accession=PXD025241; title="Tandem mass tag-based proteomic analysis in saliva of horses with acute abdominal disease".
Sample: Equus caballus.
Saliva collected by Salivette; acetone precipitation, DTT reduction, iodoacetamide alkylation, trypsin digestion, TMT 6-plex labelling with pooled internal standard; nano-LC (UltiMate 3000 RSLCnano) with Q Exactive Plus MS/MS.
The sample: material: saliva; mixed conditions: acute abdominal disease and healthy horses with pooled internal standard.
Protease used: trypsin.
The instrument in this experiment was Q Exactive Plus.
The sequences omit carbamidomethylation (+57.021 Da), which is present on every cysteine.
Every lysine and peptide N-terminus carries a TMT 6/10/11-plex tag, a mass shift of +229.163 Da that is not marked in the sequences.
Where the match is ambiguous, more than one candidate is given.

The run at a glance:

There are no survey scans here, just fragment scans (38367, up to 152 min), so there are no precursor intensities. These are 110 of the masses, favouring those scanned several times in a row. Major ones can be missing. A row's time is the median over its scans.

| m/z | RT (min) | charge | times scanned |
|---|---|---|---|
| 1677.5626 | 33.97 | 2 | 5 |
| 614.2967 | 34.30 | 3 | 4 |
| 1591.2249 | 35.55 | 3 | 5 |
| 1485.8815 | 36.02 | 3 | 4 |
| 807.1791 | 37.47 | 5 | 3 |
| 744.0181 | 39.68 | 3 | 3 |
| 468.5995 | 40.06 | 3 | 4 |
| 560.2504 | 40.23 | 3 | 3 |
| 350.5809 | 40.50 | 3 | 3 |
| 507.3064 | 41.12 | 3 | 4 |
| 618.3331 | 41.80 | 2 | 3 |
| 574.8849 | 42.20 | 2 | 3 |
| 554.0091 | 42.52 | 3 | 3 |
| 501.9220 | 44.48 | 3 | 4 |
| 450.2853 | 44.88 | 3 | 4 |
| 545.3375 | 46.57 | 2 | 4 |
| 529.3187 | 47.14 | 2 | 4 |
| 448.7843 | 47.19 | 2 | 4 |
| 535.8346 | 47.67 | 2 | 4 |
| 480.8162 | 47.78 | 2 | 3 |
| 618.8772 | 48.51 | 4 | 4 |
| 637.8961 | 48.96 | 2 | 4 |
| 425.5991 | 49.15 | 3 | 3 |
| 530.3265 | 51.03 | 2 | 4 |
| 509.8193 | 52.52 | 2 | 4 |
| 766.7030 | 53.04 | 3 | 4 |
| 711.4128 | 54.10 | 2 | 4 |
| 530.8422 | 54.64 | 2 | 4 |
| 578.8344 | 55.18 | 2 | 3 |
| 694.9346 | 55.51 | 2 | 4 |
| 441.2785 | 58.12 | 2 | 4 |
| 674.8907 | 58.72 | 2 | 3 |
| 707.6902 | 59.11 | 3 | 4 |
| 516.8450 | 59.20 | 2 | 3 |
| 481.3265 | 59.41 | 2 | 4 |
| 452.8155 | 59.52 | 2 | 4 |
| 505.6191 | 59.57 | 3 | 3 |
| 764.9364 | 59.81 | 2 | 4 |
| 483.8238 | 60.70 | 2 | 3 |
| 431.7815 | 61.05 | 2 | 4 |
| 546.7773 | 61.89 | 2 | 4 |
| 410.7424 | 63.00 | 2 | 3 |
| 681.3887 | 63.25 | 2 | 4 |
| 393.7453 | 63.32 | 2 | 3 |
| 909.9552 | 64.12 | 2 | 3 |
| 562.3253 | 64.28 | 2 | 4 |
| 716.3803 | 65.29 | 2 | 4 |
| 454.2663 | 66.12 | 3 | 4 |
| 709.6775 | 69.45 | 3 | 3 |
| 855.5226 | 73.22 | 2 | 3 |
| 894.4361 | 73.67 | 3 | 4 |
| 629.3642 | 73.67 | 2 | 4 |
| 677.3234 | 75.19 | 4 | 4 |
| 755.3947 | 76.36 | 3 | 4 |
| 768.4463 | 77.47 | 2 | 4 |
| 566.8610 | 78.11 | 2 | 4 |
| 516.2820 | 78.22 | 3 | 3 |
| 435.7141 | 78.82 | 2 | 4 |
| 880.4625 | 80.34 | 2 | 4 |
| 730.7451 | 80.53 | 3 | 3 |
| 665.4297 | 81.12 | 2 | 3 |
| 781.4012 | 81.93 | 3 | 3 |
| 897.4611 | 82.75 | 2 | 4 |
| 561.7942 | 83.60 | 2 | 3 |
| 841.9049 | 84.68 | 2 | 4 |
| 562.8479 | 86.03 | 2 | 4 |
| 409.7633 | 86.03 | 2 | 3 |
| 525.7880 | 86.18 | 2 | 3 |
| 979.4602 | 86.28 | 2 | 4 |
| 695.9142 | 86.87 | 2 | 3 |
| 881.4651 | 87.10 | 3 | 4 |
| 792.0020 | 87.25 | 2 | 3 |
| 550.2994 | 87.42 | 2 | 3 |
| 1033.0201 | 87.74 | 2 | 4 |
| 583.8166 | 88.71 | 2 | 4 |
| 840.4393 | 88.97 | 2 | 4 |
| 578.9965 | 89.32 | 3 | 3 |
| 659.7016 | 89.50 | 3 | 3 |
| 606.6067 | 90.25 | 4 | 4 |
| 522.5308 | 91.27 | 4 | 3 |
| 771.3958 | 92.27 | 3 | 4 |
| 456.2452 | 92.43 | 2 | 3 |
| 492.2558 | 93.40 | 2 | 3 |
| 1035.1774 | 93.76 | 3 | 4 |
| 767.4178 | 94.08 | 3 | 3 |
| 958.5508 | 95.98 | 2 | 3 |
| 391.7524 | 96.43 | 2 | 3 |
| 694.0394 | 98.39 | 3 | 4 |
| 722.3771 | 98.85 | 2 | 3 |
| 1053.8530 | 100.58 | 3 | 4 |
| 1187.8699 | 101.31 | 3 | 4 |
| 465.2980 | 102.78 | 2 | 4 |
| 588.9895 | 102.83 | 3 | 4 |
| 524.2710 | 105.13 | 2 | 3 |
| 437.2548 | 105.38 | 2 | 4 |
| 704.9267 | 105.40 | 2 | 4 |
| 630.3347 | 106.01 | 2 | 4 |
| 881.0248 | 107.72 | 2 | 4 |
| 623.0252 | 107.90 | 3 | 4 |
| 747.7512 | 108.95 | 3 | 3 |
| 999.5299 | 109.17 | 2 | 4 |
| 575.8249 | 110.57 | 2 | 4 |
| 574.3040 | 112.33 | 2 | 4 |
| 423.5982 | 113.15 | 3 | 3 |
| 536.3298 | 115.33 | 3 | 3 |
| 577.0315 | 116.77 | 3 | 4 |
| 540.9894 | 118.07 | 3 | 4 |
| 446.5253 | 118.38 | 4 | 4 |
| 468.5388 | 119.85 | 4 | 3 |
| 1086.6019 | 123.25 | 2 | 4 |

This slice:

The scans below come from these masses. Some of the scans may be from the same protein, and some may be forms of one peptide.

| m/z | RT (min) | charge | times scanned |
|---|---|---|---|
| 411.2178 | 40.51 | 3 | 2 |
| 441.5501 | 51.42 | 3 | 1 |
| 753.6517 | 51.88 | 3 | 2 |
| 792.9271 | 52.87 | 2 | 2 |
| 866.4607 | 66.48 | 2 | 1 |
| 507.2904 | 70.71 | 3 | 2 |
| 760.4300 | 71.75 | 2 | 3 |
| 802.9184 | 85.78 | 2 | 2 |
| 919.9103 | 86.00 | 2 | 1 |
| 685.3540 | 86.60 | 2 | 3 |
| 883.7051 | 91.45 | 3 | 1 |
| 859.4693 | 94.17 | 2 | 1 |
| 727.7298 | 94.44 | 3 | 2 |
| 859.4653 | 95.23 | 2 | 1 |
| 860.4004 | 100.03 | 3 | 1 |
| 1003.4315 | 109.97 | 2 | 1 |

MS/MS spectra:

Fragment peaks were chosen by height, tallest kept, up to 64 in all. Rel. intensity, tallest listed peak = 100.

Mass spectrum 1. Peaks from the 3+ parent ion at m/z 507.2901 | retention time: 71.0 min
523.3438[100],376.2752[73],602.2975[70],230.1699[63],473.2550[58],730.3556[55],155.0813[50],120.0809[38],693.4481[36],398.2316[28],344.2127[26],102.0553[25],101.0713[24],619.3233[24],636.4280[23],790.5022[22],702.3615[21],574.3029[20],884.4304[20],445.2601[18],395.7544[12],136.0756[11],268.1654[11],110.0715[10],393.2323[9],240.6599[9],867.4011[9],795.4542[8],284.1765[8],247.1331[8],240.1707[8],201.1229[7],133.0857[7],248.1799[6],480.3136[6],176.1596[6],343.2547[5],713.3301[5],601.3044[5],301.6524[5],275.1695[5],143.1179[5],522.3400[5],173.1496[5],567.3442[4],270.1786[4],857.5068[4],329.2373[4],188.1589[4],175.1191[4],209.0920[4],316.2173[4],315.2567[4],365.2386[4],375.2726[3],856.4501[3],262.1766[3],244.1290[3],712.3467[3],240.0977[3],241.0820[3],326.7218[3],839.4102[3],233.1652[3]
Hits:
1. NQ(deam)EQPGLFK (confidence 0.98)
What each peak is:
y2: 523.3438
y1: 376.2752
b3: 602.2975
intact tag: 230.1699
b2: 473.2550
b4: 730.3556
internal-PG: 155.0813
imm F: 120.0809
y4: 693.4481
b1: 344.2127
imm E: 102.0553
imm Q: 101.0713
y3: 636.4280
y5: 790.5022
a4: 702.3615
a3: 574.3029
b6: 884.4304
a2: 445.2601
y5 2+: 395.7544
internal-PGL: 268.1654
b6-NH3: 867.4011
b4-NH3: 713.3301
a1: 316.2173
y2 2+: 262.1766
b4-H2O: 712.3467

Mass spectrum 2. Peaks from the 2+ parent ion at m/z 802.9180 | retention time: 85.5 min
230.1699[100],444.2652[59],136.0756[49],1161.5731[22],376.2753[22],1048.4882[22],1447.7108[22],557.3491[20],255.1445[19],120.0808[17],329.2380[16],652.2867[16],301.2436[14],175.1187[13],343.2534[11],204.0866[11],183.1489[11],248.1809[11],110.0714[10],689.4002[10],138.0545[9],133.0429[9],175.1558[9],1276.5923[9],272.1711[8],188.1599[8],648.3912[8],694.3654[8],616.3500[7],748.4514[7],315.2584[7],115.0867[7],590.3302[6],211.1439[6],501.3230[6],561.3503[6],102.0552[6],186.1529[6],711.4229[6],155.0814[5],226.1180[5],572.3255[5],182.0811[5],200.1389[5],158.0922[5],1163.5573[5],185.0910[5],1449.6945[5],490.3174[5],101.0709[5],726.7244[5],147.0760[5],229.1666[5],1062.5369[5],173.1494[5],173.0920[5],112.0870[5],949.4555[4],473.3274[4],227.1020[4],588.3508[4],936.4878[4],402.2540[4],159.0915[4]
Hits:
1. VDLPGLEGCYPR (confidence 0.99)
What each peak is:
intact tag: 230.1699
b2: 444.2652
imm Y: 136.0756
y10: 1161.5731
y9: 1048.4882
b3: 557.3491
y2-NH3: 255.1445
b1: 329.2380
y5: 652.2867
a1: 301.2436
y1: 175.1187
imm C(cam): 133.0429
y11: 1276.5923
y2: 272.1711
imm E: 102.0552
b5: 711.4229
y1-NH3: 158.0922
imm R-NH3: 112.0870

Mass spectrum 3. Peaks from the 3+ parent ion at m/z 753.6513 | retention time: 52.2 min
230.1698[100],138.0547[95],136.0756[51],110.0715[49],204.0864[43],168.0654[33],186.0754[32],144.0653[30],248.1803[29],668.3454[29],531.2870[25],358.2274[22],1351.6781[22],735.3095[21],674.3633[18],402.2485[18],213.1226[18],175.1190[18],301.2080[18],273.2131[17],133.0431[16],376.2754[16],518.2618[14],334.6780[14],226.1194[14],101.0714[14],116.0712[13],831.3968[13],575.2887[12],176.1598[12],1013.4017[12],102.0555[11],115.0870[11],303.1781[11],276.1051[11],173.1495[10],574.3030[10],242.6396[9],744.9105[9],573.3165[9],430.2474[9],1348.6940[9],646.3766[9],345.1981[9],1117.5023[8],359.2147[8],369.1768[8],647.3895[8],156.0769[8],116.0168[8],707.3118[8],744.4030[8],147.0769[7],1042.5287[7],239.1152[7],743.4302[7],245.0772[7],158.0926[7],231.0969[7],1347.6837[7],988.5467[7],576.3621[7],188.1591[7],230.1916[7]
Hits:
1. QCGCYDEDGNYHEVGAR (confidence 0.99)
What each peak is:
intact tag: 230.1698
imm Y: 136.0756
imm H: 110.0715
y6: 668.3454
y5: 531.2870
b1: 358.2274
b4: 735.3095
y4: 402.2485
y1: 175.1190
imm C(cam): 133.0431
b2: 518.2618
y6 2+: 334.6780
imm Q: 101.0714
y7: 831.3968
b3: 575.2887
b6: 1013.4017
imm E: 102.0555
y3: 303.1781
y10: 1117.5023
a4: 707.3118
y1-NH3: 158.0926

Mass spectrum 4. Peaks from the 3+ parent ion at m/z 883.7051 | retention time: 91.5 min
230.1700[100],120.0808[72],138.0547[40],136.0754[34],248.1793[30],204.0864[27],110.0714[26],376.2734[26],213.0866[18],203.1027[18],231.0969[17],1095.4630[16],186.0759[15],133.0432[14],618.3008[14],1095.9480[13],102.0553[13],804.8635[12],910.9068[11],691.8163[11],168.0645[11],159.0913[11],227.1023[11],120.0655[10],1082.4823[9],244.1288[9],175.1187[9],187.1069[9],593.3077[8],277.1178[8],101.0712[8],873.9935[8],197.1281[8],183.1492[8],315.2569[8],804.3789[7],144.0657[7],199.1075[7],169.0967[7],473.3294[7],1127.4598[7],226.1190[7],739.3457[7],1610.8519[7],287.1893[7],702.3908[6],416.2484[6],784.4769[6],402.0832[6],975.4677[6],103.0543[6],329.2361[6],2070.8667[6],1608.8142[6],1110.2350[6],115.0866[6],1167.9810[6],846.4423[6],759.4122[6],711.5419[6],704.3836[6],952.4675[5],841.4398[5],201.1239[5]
Hits:
1. WSDWYDSGRPEPDM(ox)GGGDFET (confidence 0.90)
What each peak is:
intact tag: 230.1700
imm F: 120.0808
imm Y: 136.0754
y2-H2O: 231.0969
b3: 618.3008
y1-H2O: 102.0553
b11 2+: 804.8635
b13 2+: 910.9068
b9 2+: 691.8163
imm W: 159.0913
y1: 120.0655
b6: 1082.4823
b4: 804.3789
b18 2+: 1127.4598
b1: 416.2484

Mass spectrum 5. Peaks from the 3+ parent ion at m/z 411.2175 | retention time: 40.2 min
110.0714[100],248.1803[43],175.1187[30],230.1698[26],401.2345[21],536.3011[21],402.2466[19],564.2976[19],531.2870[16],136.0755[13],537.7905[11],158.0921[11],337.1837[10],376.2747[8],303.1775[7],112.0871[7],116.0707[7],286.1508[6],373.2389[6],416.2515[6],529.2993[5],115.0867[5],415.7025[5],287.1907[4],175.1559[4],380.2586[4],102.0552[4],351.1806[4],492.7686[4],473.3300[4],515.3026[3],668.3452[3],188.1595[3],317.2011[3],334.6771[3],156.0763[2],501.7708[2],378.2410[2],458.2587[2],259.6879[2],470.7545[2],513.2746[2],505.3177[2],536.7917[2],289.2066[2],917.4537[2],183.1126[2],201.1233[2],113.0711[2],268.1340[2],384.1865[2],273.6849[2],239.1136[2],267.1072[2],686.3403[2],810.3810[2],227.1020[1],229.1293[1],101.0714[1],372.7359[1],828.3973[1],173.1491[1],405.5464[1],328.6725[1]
Compared with scan 3, the neutral mass is about 1027.30 Da lighter. Recurring here: that scan's y1, y3, y4, y5, y6 and y6 2+.
Hits:
1. GNYHEVGAR (confidence 0.99)
What each peak is:
imm H: 110.0714
y1: 175.1187
intact tag: 230.1698
b2: 401.2345
a3: 536.3011
y4: 402.2466
b3: 564.2976
y5: 531.2870
imm Y: 136.0755
y1-NH3: 158.0921
y3: 303.1775
imm R-NH3: 112.0871
y3-NH3: 286.1508
a2: 373.2389
b5 2+: 415.7025
b1: 287.1907
imm E: 102.0552
b4 2+: 351.1806
y6: 668.3452
y6 2+: 334.6771
y5-H2O: 513.2746
internal-HE-CO: 239.1136
internal-HE: 267.1072
y2-NH3: 229.1293

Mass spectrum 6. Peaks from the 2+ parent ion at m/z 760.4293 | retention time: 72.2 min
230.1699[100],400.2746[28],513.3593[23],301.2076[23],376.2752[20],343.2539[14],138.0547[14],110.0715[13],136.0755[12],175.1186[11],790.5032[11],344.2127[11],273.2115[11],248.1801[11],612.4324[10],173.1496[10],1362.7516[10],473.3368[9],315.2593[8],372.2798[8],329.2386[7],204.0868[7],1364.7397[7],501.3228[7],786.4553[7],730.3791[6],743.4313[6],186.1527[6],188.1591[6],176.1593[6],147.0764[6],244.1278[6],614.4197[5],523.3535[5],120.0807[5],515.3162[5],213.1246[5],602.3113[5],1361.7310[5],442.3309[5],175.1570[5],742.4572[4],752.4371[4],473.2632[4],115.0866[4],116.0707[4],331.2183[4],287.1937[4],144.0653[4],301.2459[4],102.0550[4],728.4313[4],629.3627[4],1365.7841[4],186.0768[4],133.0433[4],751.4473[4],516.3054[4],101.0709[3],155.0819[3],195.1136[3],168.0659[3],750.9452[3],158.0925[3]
Same neutral mass as scan 1, at another charge. Shared peaks include that scan's b1, b2, y1 and y5.
Hits:
1. NQ(deam)EQPGLFK (confidence 0.60)
What each peak is:
intact tag: 230.1699
y1: 376.2752
y5: 790.5032
b1: 344.2127
imm F: 120.0807
b2: 473.2632
imm E: 102.0550
imm Q: 101.0709

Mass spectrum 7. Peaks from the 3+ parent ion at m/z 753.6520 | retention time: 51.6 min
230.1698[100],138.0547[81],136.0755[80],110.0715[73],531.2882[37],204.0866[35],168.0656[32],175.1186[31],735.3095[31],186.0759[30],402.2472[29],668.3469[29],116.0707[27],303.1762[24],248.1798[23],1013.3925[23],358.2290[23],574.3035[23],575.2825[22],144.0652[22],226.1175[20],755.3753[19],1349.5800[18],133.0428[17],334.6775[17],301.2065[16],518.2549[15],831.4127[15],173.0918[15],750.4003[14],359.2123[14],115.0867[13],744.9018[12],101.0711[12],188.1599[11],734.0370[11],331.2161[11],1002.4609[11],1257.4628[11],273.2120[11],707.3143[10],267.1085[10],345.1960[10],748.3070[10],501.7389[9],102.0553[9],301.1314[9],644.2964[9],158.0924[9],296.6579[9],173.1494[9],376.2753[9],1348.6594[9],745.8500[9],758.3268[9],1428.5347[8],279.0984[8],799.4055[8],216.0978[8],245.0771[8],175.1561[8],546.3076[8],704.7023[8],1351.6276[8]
The same precursor as scan 3. Shared peaks include scan 3's b6, y1, y3, y4, y5, y6, y6 2+ and y7.
Hits:
1. QCGCYDEDGNYHEVGAR (confidence 0.99)
What each peak is:
intact tag: 230.1698
imm Y: 136.0755
imm H: 110.0715
y5: 531.2882
y1: 175.1186
b4: 735.3095
y4: 402.2472
y6: 668.3469
y3: 303.1762
b6: 1013.3925
b1: 358.2290
b3: 575.2825
imm C(cam): 133.0428
y6 2+: 334.6775
b2: 518.2549
y7: 831.4127
imm Q: 101.0711
y9: 1002.4609
b8: 1257.4628
a4: 707.3143
y9 2+: 501.7389
imm E: 102.0553
y1-NH3: 158.0924
b10: 1428.5347

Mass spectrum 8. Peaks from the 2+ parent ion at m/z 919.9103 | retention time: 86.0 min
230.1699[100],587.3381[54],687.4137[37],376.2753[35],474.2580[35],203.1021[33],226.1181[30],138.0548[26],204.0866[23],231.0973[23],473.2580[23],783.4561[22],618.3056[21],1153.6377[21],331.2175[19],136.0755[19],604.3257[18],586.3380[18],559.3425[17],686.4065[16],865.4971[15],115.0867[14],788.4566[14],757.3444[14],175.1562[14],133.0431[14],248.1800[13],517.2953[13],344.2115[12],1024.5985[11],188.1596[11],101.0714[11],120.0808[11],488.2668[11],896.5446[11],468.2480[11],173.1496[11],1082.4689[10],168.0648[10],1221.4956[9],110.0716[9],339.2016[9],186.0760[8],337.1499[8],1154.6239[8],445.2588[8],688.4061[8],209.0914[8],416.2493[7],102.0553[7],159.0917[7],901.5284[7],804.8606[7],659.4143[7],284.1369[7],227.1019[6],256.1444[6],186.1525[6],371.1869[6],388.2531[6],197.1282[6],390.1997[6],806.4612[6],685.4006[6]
Hits: no confident match

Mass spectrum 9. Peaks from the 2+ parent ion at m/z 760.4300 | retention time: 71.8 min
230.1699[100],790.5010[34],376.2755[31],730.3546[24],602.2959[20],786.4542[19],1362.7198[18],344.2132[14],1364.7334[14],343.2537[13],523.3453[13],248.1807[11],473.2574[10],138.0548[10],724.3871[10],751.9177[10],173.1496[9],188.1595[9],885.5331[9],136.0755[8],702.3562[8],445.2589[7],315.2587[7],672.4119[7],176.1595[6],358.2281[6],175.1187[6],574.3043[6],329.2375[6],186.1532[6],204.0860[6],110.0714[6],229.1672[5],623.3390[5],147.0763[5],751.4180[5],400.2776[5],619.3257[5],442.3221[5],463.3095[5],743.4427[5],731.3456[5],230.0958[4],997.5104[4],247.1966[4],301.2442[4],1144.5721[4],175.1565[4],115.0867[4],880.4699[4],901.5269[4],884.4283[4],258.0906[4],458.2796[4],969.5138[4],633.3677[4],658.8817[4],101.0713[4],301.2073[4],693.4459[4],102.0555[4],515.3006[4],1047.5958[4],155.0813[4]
The same neutral mass as scan 1, at another charge. Recurring here: scan 1's b2, b3, b4, b6, y1, y2, y4 and y5.
Hits:
1. NQ(deam)EQPGLFK (confidence 0.95)
What each peak is:
intact tag: 230.1699
y5: 790.5010
y1: 376.2755
b4: 730.3546
b3: 602.2959
b1: 344.2132
y2: 523.3453
b2: 473.2574
parent-NH3 2+: 751.9177
a4: 702.3562
a2: 445.2589
a3: 574.3043
parent-H2O 2+: 751.4180
b7: 997.5104
b8: 1144.5721
y6-NH3: 901.5269
b6: 884.4283
a7: 969.5138
imm Q: 101.0713
y4: 693.4459
imm E: 102.0555
y7-H2O 2+: 515.3006
y7: 1047.5958

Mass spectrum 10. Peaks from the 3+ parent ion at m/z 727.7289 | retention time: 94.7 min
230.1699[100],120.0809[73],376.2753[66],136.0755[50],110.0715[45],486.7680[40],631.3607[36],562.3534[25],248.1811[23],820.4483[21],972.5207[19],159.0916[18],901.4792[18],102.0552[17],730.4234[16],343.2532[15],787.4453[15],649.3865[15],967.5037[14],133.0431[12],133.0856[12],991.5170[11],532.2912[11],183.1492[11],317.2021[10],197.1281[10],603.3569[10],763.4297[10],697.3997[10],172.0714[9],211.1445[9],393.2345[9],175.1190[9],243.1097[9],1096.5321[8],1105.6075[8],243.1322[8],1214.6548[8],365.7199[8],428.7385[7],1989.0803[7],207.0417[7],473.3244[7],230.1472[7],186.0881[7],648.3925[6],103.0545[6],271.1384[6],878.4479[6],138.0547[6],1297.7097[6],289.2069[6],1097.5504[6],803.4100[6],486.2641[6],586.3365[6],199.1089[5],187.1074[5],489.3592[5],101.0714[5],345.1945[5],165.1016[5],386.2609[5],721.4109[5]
Hits:
1. SQSVVGNALEFGNSWK (confidence 0.99)
What each peak is:
intact tag: 230.1699
imm F: 120.0809
y1: 376.2753
b4: 631.3607
y2: 562.3534
y5: 820.4483
b8: 972.5207
imm W: 159.0916
b7: 901.4792
imm E: 102.0552
b5: 730.4234
b6: 787.4453
y3: 649.3865
y6: 967.5037
b3: 532.2912
b1: 317.2021
y4: 763.4297
internal-GNA: 243.1097
b10: 1214.6548
internal-VGN: 271.1384
a1: 289.2069
y5-NH3: 803.4100
imm Q: 101.0714

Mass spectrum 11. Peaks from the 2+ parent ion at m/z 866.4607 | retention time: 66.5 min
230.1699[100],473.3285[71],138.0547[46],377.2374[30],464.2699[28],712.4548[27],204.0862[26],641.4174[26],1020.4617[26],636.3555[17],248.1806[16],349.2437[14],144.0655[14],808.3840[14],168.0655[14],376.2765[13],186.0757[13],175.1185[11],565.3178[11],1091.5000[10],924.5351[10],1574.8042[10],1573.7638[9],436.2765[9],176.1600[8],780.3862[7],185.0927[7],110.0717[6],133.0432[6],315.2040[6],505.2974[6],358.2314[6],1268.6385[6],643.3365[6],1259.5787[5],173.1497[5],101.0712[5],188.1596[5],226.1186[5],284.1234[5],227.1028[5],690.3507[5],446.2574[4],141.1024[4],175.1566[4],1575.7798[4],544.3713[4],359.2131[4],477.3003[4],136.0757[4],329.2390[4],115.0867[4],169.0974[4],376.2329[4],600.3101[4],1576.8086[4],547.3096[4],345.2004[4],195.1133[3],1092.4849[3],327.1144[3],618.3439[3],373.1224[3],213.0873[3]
Hits:
1. FSPSCPDAPAPK (confidence 0.99)
What each peak is:
intact tag: 230.1699
y2: 473.3285
b1: 377.2374
b2: 464.2699
y5: 712.4548
y4: 641.4174
b7: 1020.4617
a1: 349.2437
b5: 808.3840
y1: 376.2765
b8: 1091.5000
y7: 924.5351
a2: 436.2765
a5: 780.3862
imm C(cam): 133.0432
y10: 1268.6385
b10: 1259.5787
internal-PDA: 284.1234
b2-H2O: 446.2574

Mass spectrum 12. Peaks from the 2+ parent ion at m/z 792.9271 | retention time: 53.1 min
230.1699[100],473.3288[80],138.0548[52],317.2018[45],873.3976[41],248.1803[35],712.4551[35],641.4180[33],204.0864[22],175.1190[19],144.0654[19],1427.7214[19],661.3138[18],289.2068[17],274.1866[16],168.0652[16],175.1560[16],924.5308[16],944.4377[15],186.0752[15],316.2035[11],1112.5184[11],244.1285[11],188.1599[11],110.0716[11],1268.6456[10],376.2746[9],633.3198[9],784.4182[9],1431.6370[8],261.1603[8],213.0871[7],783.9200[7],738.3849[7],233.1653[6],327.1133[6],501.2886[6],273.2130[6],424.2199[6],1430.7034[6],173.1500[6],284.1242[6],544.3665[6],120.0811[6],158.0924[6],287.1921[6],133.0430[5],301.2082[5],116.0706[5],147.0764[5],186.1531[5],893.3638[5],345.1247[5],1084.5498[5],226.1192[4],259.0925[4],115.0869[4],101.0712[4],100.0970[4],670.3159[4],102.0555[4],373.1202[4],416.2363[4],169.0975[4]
Relative to scan 11, the neutral mass is about 147.07 Da lighter. The peaks in common include scan 11's y1, y2, y4, y5, y7 and y10. Shifted by that mass: that scan's b2 to 317.2018 (b1 here), b5 to 661.3138 (b4 here), b7 to 873.3976 (b6 here), b8 to 944.4377 (b7 here), b10 to 1112.5184 (b9 here).
Hits:
1. SPSCPDAPAPK (confidence 0.99)
What each peak is:
intact tag: 230.1699
y2: 473.3288
b1: 317.2018
b6: 873.3976
y5: 712.4551
y4: 641.4180
b4: 661.3138
a1: 289.2068
y7: 924.5308
b7: 944.4377
b9: 1112.5184
y10: 1268.6456
y1: 376.2746
a4: 633.3198
parent-NH3 2+: 784.4182
parent-H2O 2+: 783.9200
internal-PSC-H2O: 327.1133
b3: 501.2886
internal-PDA: 284.1242
y3: 544.3665
imm C(cam): 133.0430
internal-PSC: 345.1247
y8: 1084.5498
internal-CPD: 373.1202

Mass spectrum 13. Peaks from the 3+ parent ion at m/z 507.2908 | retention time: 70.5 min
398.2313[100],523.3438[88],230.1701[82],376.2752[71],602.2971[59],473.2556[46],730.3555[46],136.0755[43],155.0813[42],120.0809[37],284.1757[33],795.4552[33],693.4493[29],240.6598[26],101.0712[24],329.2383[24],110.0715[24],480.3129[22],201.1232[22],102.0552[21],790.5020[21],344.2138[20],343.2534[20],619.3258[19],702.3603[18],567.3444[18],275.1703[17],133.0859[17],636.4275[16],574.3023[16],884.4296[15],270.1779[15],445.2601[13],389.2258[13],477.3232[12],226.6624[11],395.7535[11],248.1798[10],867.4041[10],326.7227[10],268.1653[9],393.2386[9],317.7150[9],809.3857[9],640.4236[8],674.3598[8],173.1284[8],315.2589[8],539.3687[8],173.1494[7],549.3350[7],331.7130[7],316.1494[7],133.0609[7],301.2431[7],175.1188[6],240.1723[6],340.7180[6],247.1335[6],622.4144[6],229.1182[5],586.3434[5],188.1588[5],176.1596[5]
Same precursor as scan 1. Shared peaks include scan 1's b4, b6, y1, y2, y3, y4, y5 and y5 2+.
Hits:
1. NQ(deam)EQPGLFK (confidence 0.95)
What each peak is:
y2: 523.3438
intact tag: 230.1701
y1: 376.2752
b3: 602.2971
b2: 473.2556
b4: 730.3555
imm F: 120.0809
y4: 693.4493
imm Q: 101.0712
imm E: 102.0552
y5: 790.5020
b1: 344.2138
a4: 702.3603
y3: 636.4275
a3: 574.3023
b6: 884.4296
a2: 445.2601
y5 2+: 395.7535
b6-NH3: 867.4041
internal-PGL: 268.1653

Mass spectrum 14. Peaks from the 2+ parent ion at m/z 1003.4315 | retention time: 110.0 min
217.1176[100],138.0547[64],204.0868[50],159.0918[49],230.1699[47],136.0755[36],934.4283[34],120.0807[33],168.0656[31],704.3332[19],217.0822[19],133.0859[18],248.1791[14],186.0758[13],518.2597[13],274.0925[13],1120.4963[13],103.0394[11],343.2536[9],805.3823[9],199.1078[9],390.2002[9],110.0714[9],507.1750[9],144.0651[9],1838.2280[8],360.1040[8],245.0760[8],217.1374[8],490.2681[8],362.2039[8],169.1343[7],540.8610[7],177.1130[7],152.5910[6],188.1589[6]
Hits:
1. CQWTEWFDEDYPT (confidence 0.99)
What each peak is:
y2: 217.1176
imm W: 159.0918
intact tag: 230.1699
imm Y: 136.0755
b5: 934.4283
imm F: 120.0807
b3: 704.3332
internal-DE-CO: 217.0822
b2: 518.2597
b6: 1120.4963
b4: 805.3823
y2-H2O: 199.1078
b1: 390.2002
internal-DED: 360.1040
internal-DE: 245.0760
a2: 490.2681
a1: 362.2039

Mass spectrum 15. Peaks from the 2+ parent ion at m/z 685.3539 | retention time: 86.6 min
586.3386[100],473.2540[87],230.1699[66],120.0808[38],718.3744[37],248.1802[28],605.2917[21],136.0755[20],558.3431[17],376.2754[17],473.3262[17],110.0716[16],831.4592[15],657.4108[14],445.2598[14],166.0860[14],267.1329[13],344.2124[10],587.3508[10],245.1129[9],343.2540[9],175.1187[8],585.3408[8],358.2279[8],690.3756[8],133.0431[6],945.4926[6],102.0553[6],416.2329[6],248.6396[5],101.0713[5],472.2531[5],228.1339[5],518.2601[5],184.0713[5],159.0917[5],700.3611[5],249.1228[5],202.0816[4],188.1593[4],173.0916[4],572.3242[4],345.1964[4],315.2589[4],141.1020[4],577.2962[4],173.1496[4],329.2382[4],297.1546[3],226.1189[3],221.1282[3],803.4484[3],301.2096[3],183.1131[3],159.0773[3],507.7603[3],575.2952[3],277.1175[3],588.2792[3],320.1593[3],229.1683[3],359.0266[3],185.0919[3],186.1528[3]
Hits:
1. QCSIINSATF (confidence 0.99)
What each peak is:
intact tag: 230.1699
imm F: 120.0808
b4: 718.3744
b3: 605.2917
b5: 831.4592
y1: 166.0860
y2: 267.1329
b1: 358.2279
a4: 690.3756
imm C(cam): 133.0431
b6: 945.4926
imm Q: 101.0713
b2: 518.2601
b4-H2O: 700.3611
y2-H2O: 249.1228
a3: 577.2962
y3-H2O: 320.1593

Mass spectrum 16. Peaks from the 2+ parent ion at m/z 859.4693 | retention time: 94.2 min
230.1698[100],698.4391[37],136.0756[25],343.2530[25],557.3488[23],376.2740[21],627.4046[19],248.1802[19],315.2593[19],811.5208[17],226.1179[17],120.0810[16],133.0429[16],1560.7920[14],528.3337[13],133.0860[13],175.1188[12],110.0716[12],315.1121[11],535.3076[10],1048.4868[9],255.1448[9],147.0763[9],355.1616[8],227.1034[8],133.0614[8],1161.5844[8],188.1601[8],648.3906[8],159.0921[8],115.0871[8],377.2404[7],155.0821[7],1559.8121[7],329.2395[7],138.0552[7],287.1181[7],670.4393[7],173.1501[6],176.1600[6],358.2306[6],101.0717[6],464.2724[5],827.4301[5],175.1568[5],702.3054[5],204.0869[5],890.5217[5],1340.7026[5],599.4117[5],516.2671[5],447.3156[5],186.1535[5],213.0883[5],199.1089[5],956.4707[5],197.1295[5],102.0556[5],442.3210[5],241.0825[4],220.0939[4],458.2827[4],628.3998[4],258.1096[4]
Hits:
1. LVDLPGLEGCYPR (confidence 0.45)
What each peak is:
intact tag: 230.1698
imm Y: 136.0756
b1: 343.2530
b3: 557.3488
a1: 315.2593
imm C(cam): 133.0429
y1: 175.1188
y9: 1048.4868
y2-NH3: 255.1448
y10: 1161.5844
b4: 670.4393
imm E: 102.0556
b2: 442.3210

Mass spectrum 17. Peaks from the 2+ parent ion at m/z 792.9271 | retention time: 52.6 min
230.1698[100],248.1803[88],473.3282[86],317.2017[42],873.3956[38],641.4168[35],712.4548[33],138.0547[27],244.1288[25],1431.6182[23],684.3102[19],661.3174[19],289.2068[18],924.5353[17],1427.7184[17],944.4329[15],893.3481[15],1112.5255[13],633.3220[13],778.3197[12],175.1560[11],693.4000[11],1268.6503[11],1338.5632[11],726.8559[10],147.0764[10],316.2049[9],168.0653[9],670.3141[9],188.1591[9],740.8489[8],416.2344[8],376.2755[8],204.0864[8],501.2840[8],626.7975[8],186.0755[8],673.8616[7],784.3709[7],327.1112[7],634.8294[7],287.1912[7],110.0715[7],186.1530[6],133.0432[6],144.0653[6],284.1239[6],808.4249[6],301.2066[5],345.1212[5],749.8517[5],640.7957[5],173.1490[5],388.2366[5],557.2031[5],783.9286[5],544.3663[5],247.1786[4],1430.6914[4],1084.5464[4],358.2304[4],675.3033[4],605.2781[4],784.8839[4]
The same precursor as scan 12. The peaks in common include scan 12's b9, y1, y2, y3, y4, y5, y7 and y10.
Hits:
1. SPSCPDAPAPK (confidence 0.99)
What each peak is:
intact tag: 230.1698
y2: 473.3282
b1: 317.2017
b6: 873.3956
y4: 641.4168
y5: 712.4548
b4: 661.3174
a1: 289.2068
y7: 924.5353
b7: 944.4329
b9: 1112.5255
a4: 633.3220
y10: 1268.6503
y1: 376.2755
b3: 501.2840
internal-PSC-H2O: 327.1112
y10 2+: 634.8294
imm C(cam): 133.0432
internal-PDA: 284.1239
internal-PSC: 345.1212
internal-PSCPD: 557.2031
y3: 544.3663

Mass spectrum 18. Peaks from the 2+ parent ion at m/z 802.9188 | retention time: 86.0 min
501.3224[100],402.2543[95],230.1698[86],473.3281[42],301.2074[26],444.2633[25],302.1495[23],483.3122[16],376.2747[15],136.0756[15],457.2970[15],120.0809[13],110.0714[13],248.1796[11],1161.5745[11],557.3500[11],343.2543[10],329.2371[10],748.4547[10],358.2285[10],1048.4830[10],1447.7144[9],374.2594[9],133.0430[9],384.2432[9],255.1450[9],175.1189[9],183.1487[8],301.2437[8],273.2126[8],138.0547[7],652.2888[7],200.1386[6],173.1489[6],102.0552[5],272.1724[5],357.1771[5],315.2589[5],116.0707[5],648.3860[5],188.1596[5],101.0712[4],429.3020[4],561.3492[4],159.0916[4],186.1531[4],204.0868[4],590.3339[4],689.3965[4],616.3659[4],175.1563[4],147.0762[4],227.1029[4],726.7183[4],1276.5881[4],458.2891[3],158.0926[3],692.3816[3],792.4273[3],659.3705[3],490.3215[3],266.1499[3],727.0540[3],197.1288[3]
Same precursor as scan 2. The peaks in common include that scan's b2, b3, y1, y2, y5, y9, y10 and y11.
Hits:
1. VDLPGLEGCYPR (confidence 0.99)
What each peak is:
intact tag: 230.1698
b2: 444.2633
imm Y: 136.0756
y10: 1161.5745
b3: 557.3500
b1: 329.2371
y9: 1048.4830
imm C(cam): 133.0430
y2-NH3: 255.1450
y1: 175.1189
a1: 301.2437
y5: 652.2888
imm E: 102.0552
y2: 272.1724
y11: 1276.5881
y1-NH3: 158.0926

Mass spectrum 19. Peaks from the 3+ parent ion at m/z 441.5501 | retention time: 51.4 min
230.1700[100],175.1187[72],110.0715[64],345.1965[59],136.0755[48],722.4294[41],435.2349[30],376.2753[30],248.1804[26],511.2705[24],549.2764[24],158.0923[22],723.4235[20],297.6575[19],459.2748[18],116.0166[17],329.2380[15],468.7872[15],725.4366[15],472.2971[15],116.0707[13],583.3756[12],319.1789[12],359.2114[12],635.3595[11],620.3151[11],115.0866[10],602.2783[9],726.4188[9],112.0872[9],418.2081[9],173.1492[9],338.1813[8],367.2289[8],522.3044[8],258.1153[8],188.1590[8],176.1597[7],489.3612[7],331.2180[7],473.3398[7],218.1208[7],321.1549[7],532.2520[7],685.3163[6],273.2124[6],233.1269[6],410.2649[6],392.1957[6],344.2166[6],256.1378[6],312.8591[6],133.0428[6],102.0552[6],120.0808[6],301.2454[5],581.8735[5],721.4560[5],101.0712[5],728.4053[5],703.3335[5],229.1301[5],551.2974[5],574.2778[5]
Hits:
1. DPCTANPYR (confidence 0.99)
What each peak is:
intact tag: 230.1700
y1: 175.1187
b1: 345.1965
imm Y: 136.0755
y3: 435.2349
y4: 549.2764
y1-NH3: 158.0923
y5: 620.3151
b3: 602.2783
imm R-NH3: 112.0872
y3-NH3: 418.2081
y2: 338.1813
y3 2+: 218.1208
y2-NH3: 321.1549
y4-NH3: 532.2520
b4-H2O: 685.3163
imm C(cam): 133.0428
b4: 703.3335

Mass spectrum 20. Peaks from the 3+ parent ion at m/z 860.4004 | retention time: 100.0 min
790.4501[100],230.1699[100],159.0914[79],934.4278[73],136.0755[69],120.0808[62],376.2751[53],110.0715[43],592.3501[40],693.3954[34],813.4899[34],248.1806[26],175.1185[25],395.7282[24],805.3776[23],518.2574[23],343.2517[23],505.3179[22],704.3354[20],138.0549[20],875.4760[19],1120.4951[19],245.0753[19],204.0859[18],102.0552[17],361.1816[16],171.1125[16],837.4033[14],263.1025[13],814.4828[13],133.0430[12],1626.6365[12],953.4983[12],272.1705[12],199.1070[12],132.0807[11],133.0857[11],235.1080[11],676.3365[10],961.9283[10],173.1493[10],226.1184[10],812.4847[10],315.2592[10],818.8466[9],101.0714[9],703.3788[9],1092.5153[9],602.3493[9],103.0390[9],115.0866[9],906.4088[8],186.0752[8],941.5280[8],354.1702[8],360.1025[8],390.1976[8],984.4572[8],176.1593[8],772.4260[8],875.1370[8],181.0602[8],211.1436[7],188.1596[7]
Relative to scan 14, the neutral mass is about 573.33 Da heavier. Recurring here: scan 14's b1, b2, b3, b4, b5 and b6. Shifted by that mass: scan 14's y2 to 790.4501 (y5 here).
Hits:
1. CQWTEWFDEDYPTSEK (confidence 0.99)
What each peak is:
y5: 790.4501
intact tag: 230.1699
imm W: 159.0914
b5: 934.4278
imm Y: 136.0755
imm F: 120.0808
y1: 376.2751
y3: 592.3501
y4: 693.3954
y5 2+: 395.7282
b4: 805.3776
b2: 518.2574
y2: 505.3179
b3: 704.3354
b6: 1120.4951
internal-DE: 245.0753
imm E: 102.0552
internal-PT-CO: 171.1125
internal-FD: 263.1025
imm C(cam): 133.0430
y6: 953.4983
internal-PT: 199.1070
internal-FD-CO: 235.1080
a3: 676.3365
imm Q: 101.0714
a6: 1092.5153
internal-DED: 360.1025
b1: 390.1976
y5-H2O: 772.4260

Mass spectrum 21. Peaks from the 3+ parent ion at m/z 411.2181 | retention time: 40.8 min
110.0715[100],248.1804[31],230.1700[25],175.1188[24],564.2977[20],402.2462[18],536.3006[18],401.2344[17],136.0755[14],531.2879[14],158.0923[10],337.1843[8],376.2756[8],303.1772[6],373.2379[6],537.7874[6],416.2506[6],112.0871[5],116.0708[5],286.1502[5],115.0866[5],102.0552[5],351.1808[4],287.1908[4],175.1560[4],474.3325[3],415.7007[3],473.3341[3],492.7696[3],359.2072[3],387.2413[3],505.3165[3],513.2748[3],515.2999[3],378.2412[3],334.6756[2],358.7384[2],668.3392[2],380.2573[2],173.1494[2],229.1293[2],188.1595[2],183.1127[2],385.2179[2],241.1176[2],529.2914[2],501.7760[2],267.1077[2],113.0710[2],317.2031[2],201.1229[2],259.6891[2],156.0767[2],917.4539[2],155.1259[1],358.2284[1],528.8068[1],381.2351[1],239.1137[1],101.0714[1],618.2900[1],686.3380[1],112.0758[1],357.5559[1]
Same precursor as scan 5. Shared peaks include that scan's b4 2+, b5 2+, y1, y3, y4, y5, y6 and y6 2+.
Hits:
1. GNYHEVGAR (confidence 0.99)
What each peak is:
imm H: 110.0715
intact tag: 230.1700
y1: 175.1188
b3: 564.2977
y4: 402.2462
a3: 536.3006
b2: 401.2344
imm Y: 136.0755
y5: 531.2879
y1-NH3: 158.0923
y3: 303.1772
a2: 373.2379
imm R-NH3: 112.0871
y3-NH3: 286.1502
imm E: 102.0552
b4 2+: 351.1808
b1: 287.1908
b5 2+: 415.7007
y5-H2O: 513.2748
y6 2+: 334.6756
y6: 668.3392
y2-NH3: 229.1293
y4-NH3: 385.2179
internal-HE: 267.1077
internal-HE-CO: 239.1137

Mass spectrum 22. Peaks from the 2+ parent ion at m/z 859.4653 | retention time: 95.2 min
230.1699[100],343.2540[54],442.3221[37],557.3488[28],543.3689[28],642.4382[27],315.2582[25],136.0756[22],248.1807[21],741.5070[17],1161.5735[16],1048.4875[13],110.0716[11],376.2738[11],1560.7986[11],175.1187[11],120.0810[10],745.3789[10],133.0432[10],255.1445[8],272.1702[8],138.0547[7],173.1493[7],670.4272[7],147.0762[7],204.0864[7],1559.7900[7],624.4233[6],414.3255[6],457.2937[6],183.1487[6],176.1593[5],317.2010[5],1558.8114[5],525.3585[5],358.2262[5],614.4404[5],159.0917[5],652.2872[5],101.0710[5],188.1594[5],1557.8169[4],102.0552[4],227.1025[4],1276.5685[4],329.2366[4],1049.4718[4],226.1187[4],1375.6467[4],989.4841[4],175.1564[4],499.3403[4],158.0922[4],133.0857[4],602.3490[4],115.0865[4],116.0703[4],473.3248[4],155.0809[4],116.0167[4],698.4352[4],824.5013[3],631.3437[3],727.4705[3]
Compared with scan 18, the neutral mass is about 113.09 Da heavier. Shared peaks include scan 18's y1, y2, y5, y9 and y10. Shifted by that mass: scan 18's b1 to 442.3221 (b2 here), b2 to 557.3488 (b3 here), b3 to 670.4272 (b4 here).
Hits:
1. LVDLPGLEGCYPR (confidence 0.99)
What each peak is:
intact tag: 230.1699
b1: 343.2540
b2: 442.3221
b3: 557.3488
a4: 642.4382
a1: 315.2582
imm Y: 136.0756
y10: 1161.5735
y9: 1048.4875
y1: 175.1187
imm C(cam): 133.0432
y2-NH3: 255.1445
y2: 272.1702
b4: 670.4272
a2: 414.3255
y5: 652.2872
imm E: 102.0552
y1-NH3: 158.0922
b6: 824.5013

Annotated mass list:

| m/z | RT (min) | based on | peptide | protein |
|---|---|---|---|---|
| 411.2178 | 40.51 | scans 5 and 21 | GNYHEVGAR | VWFD domain-containing protein (A0A3Q2HF40) |
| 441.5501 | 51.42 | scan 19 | DPCTANPYR | VWFD domain-containing protein (A0A3Q2HF40) |
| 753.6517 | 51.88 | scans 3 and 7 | QCGCYDEDGNYHEVGAR | VWFD domain-containing protein (A0A3Q2HF40) |
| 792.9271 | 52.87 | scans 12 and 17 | SPSCPDAPAPK | VWFD domain-containing protein (A0A3Q2HF40) |
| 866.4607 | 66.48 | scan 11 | FSPSCPDAPAPK | VWFD domain-containing protein (A0A3Q2HF40) |
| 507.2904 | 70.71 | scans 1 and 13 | NQ(deam)EQPGLFK | VWFD domain-containing protein (A0A3Q2HF40) |
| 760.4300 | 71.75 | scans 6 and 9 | NQ(deam)EQPGLFK | VWFD domain-containing protein (A0A3Q2HF40) |
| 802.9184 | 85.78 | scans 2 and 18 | VDLPGLEGCYPR | VWFD domain-containing protein (A0A3Q2HF40) |
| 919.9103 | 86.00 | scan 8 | not assigned | - |
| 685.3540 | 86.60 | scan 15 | QCSIINSATF | VWFD domain-containing protein (A0A3Q2HF40) |
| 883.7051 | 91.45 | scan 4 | WSDWYDSGRPEPDM(ox)GGGDFET | VWFD domain-containing protein (A0A3Q2HF40) |
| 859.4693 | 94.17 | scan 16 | LVDLPGLEGCYPR (only a guess) | VWFD domain-containing protein (A0A3Q2HF40), if the peptide is right |
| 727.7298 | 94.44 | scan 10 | SQSVVGNALEFGNSWK | VWFD domain-containing protein (A0A3Q2HF40) |
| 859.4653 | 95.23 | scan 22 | LVDLPGLEGCYPR | VWFD domain-containing protein (A0A3Q2HF40) |
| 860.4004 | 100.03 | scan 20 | CQWTEWFDEDYPTSEK | VWFD domain-containing protein (A0A3Q2HF40) |
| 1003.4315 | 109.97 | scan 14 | CQWTEWFDEDYPT | VWFD domain-containing protein (A0A3Q2HF40) |

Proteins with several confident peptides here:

- Scans 1, 2, 3, 4, 5, 7, 9, 10, 11, 12, 13, 14, 15, 17, 18, 19, 20, 21 and 22: 13 peptides of VWFD domain-containing protein (A0A3Q2HF40). These scans cover residues 936-972, 979-988, 1082-1094, 1112-1128, 1212-1232, 1381-1396 and 1432-1440 of its 1682 residues. Scans 6 and 16 may belong here too.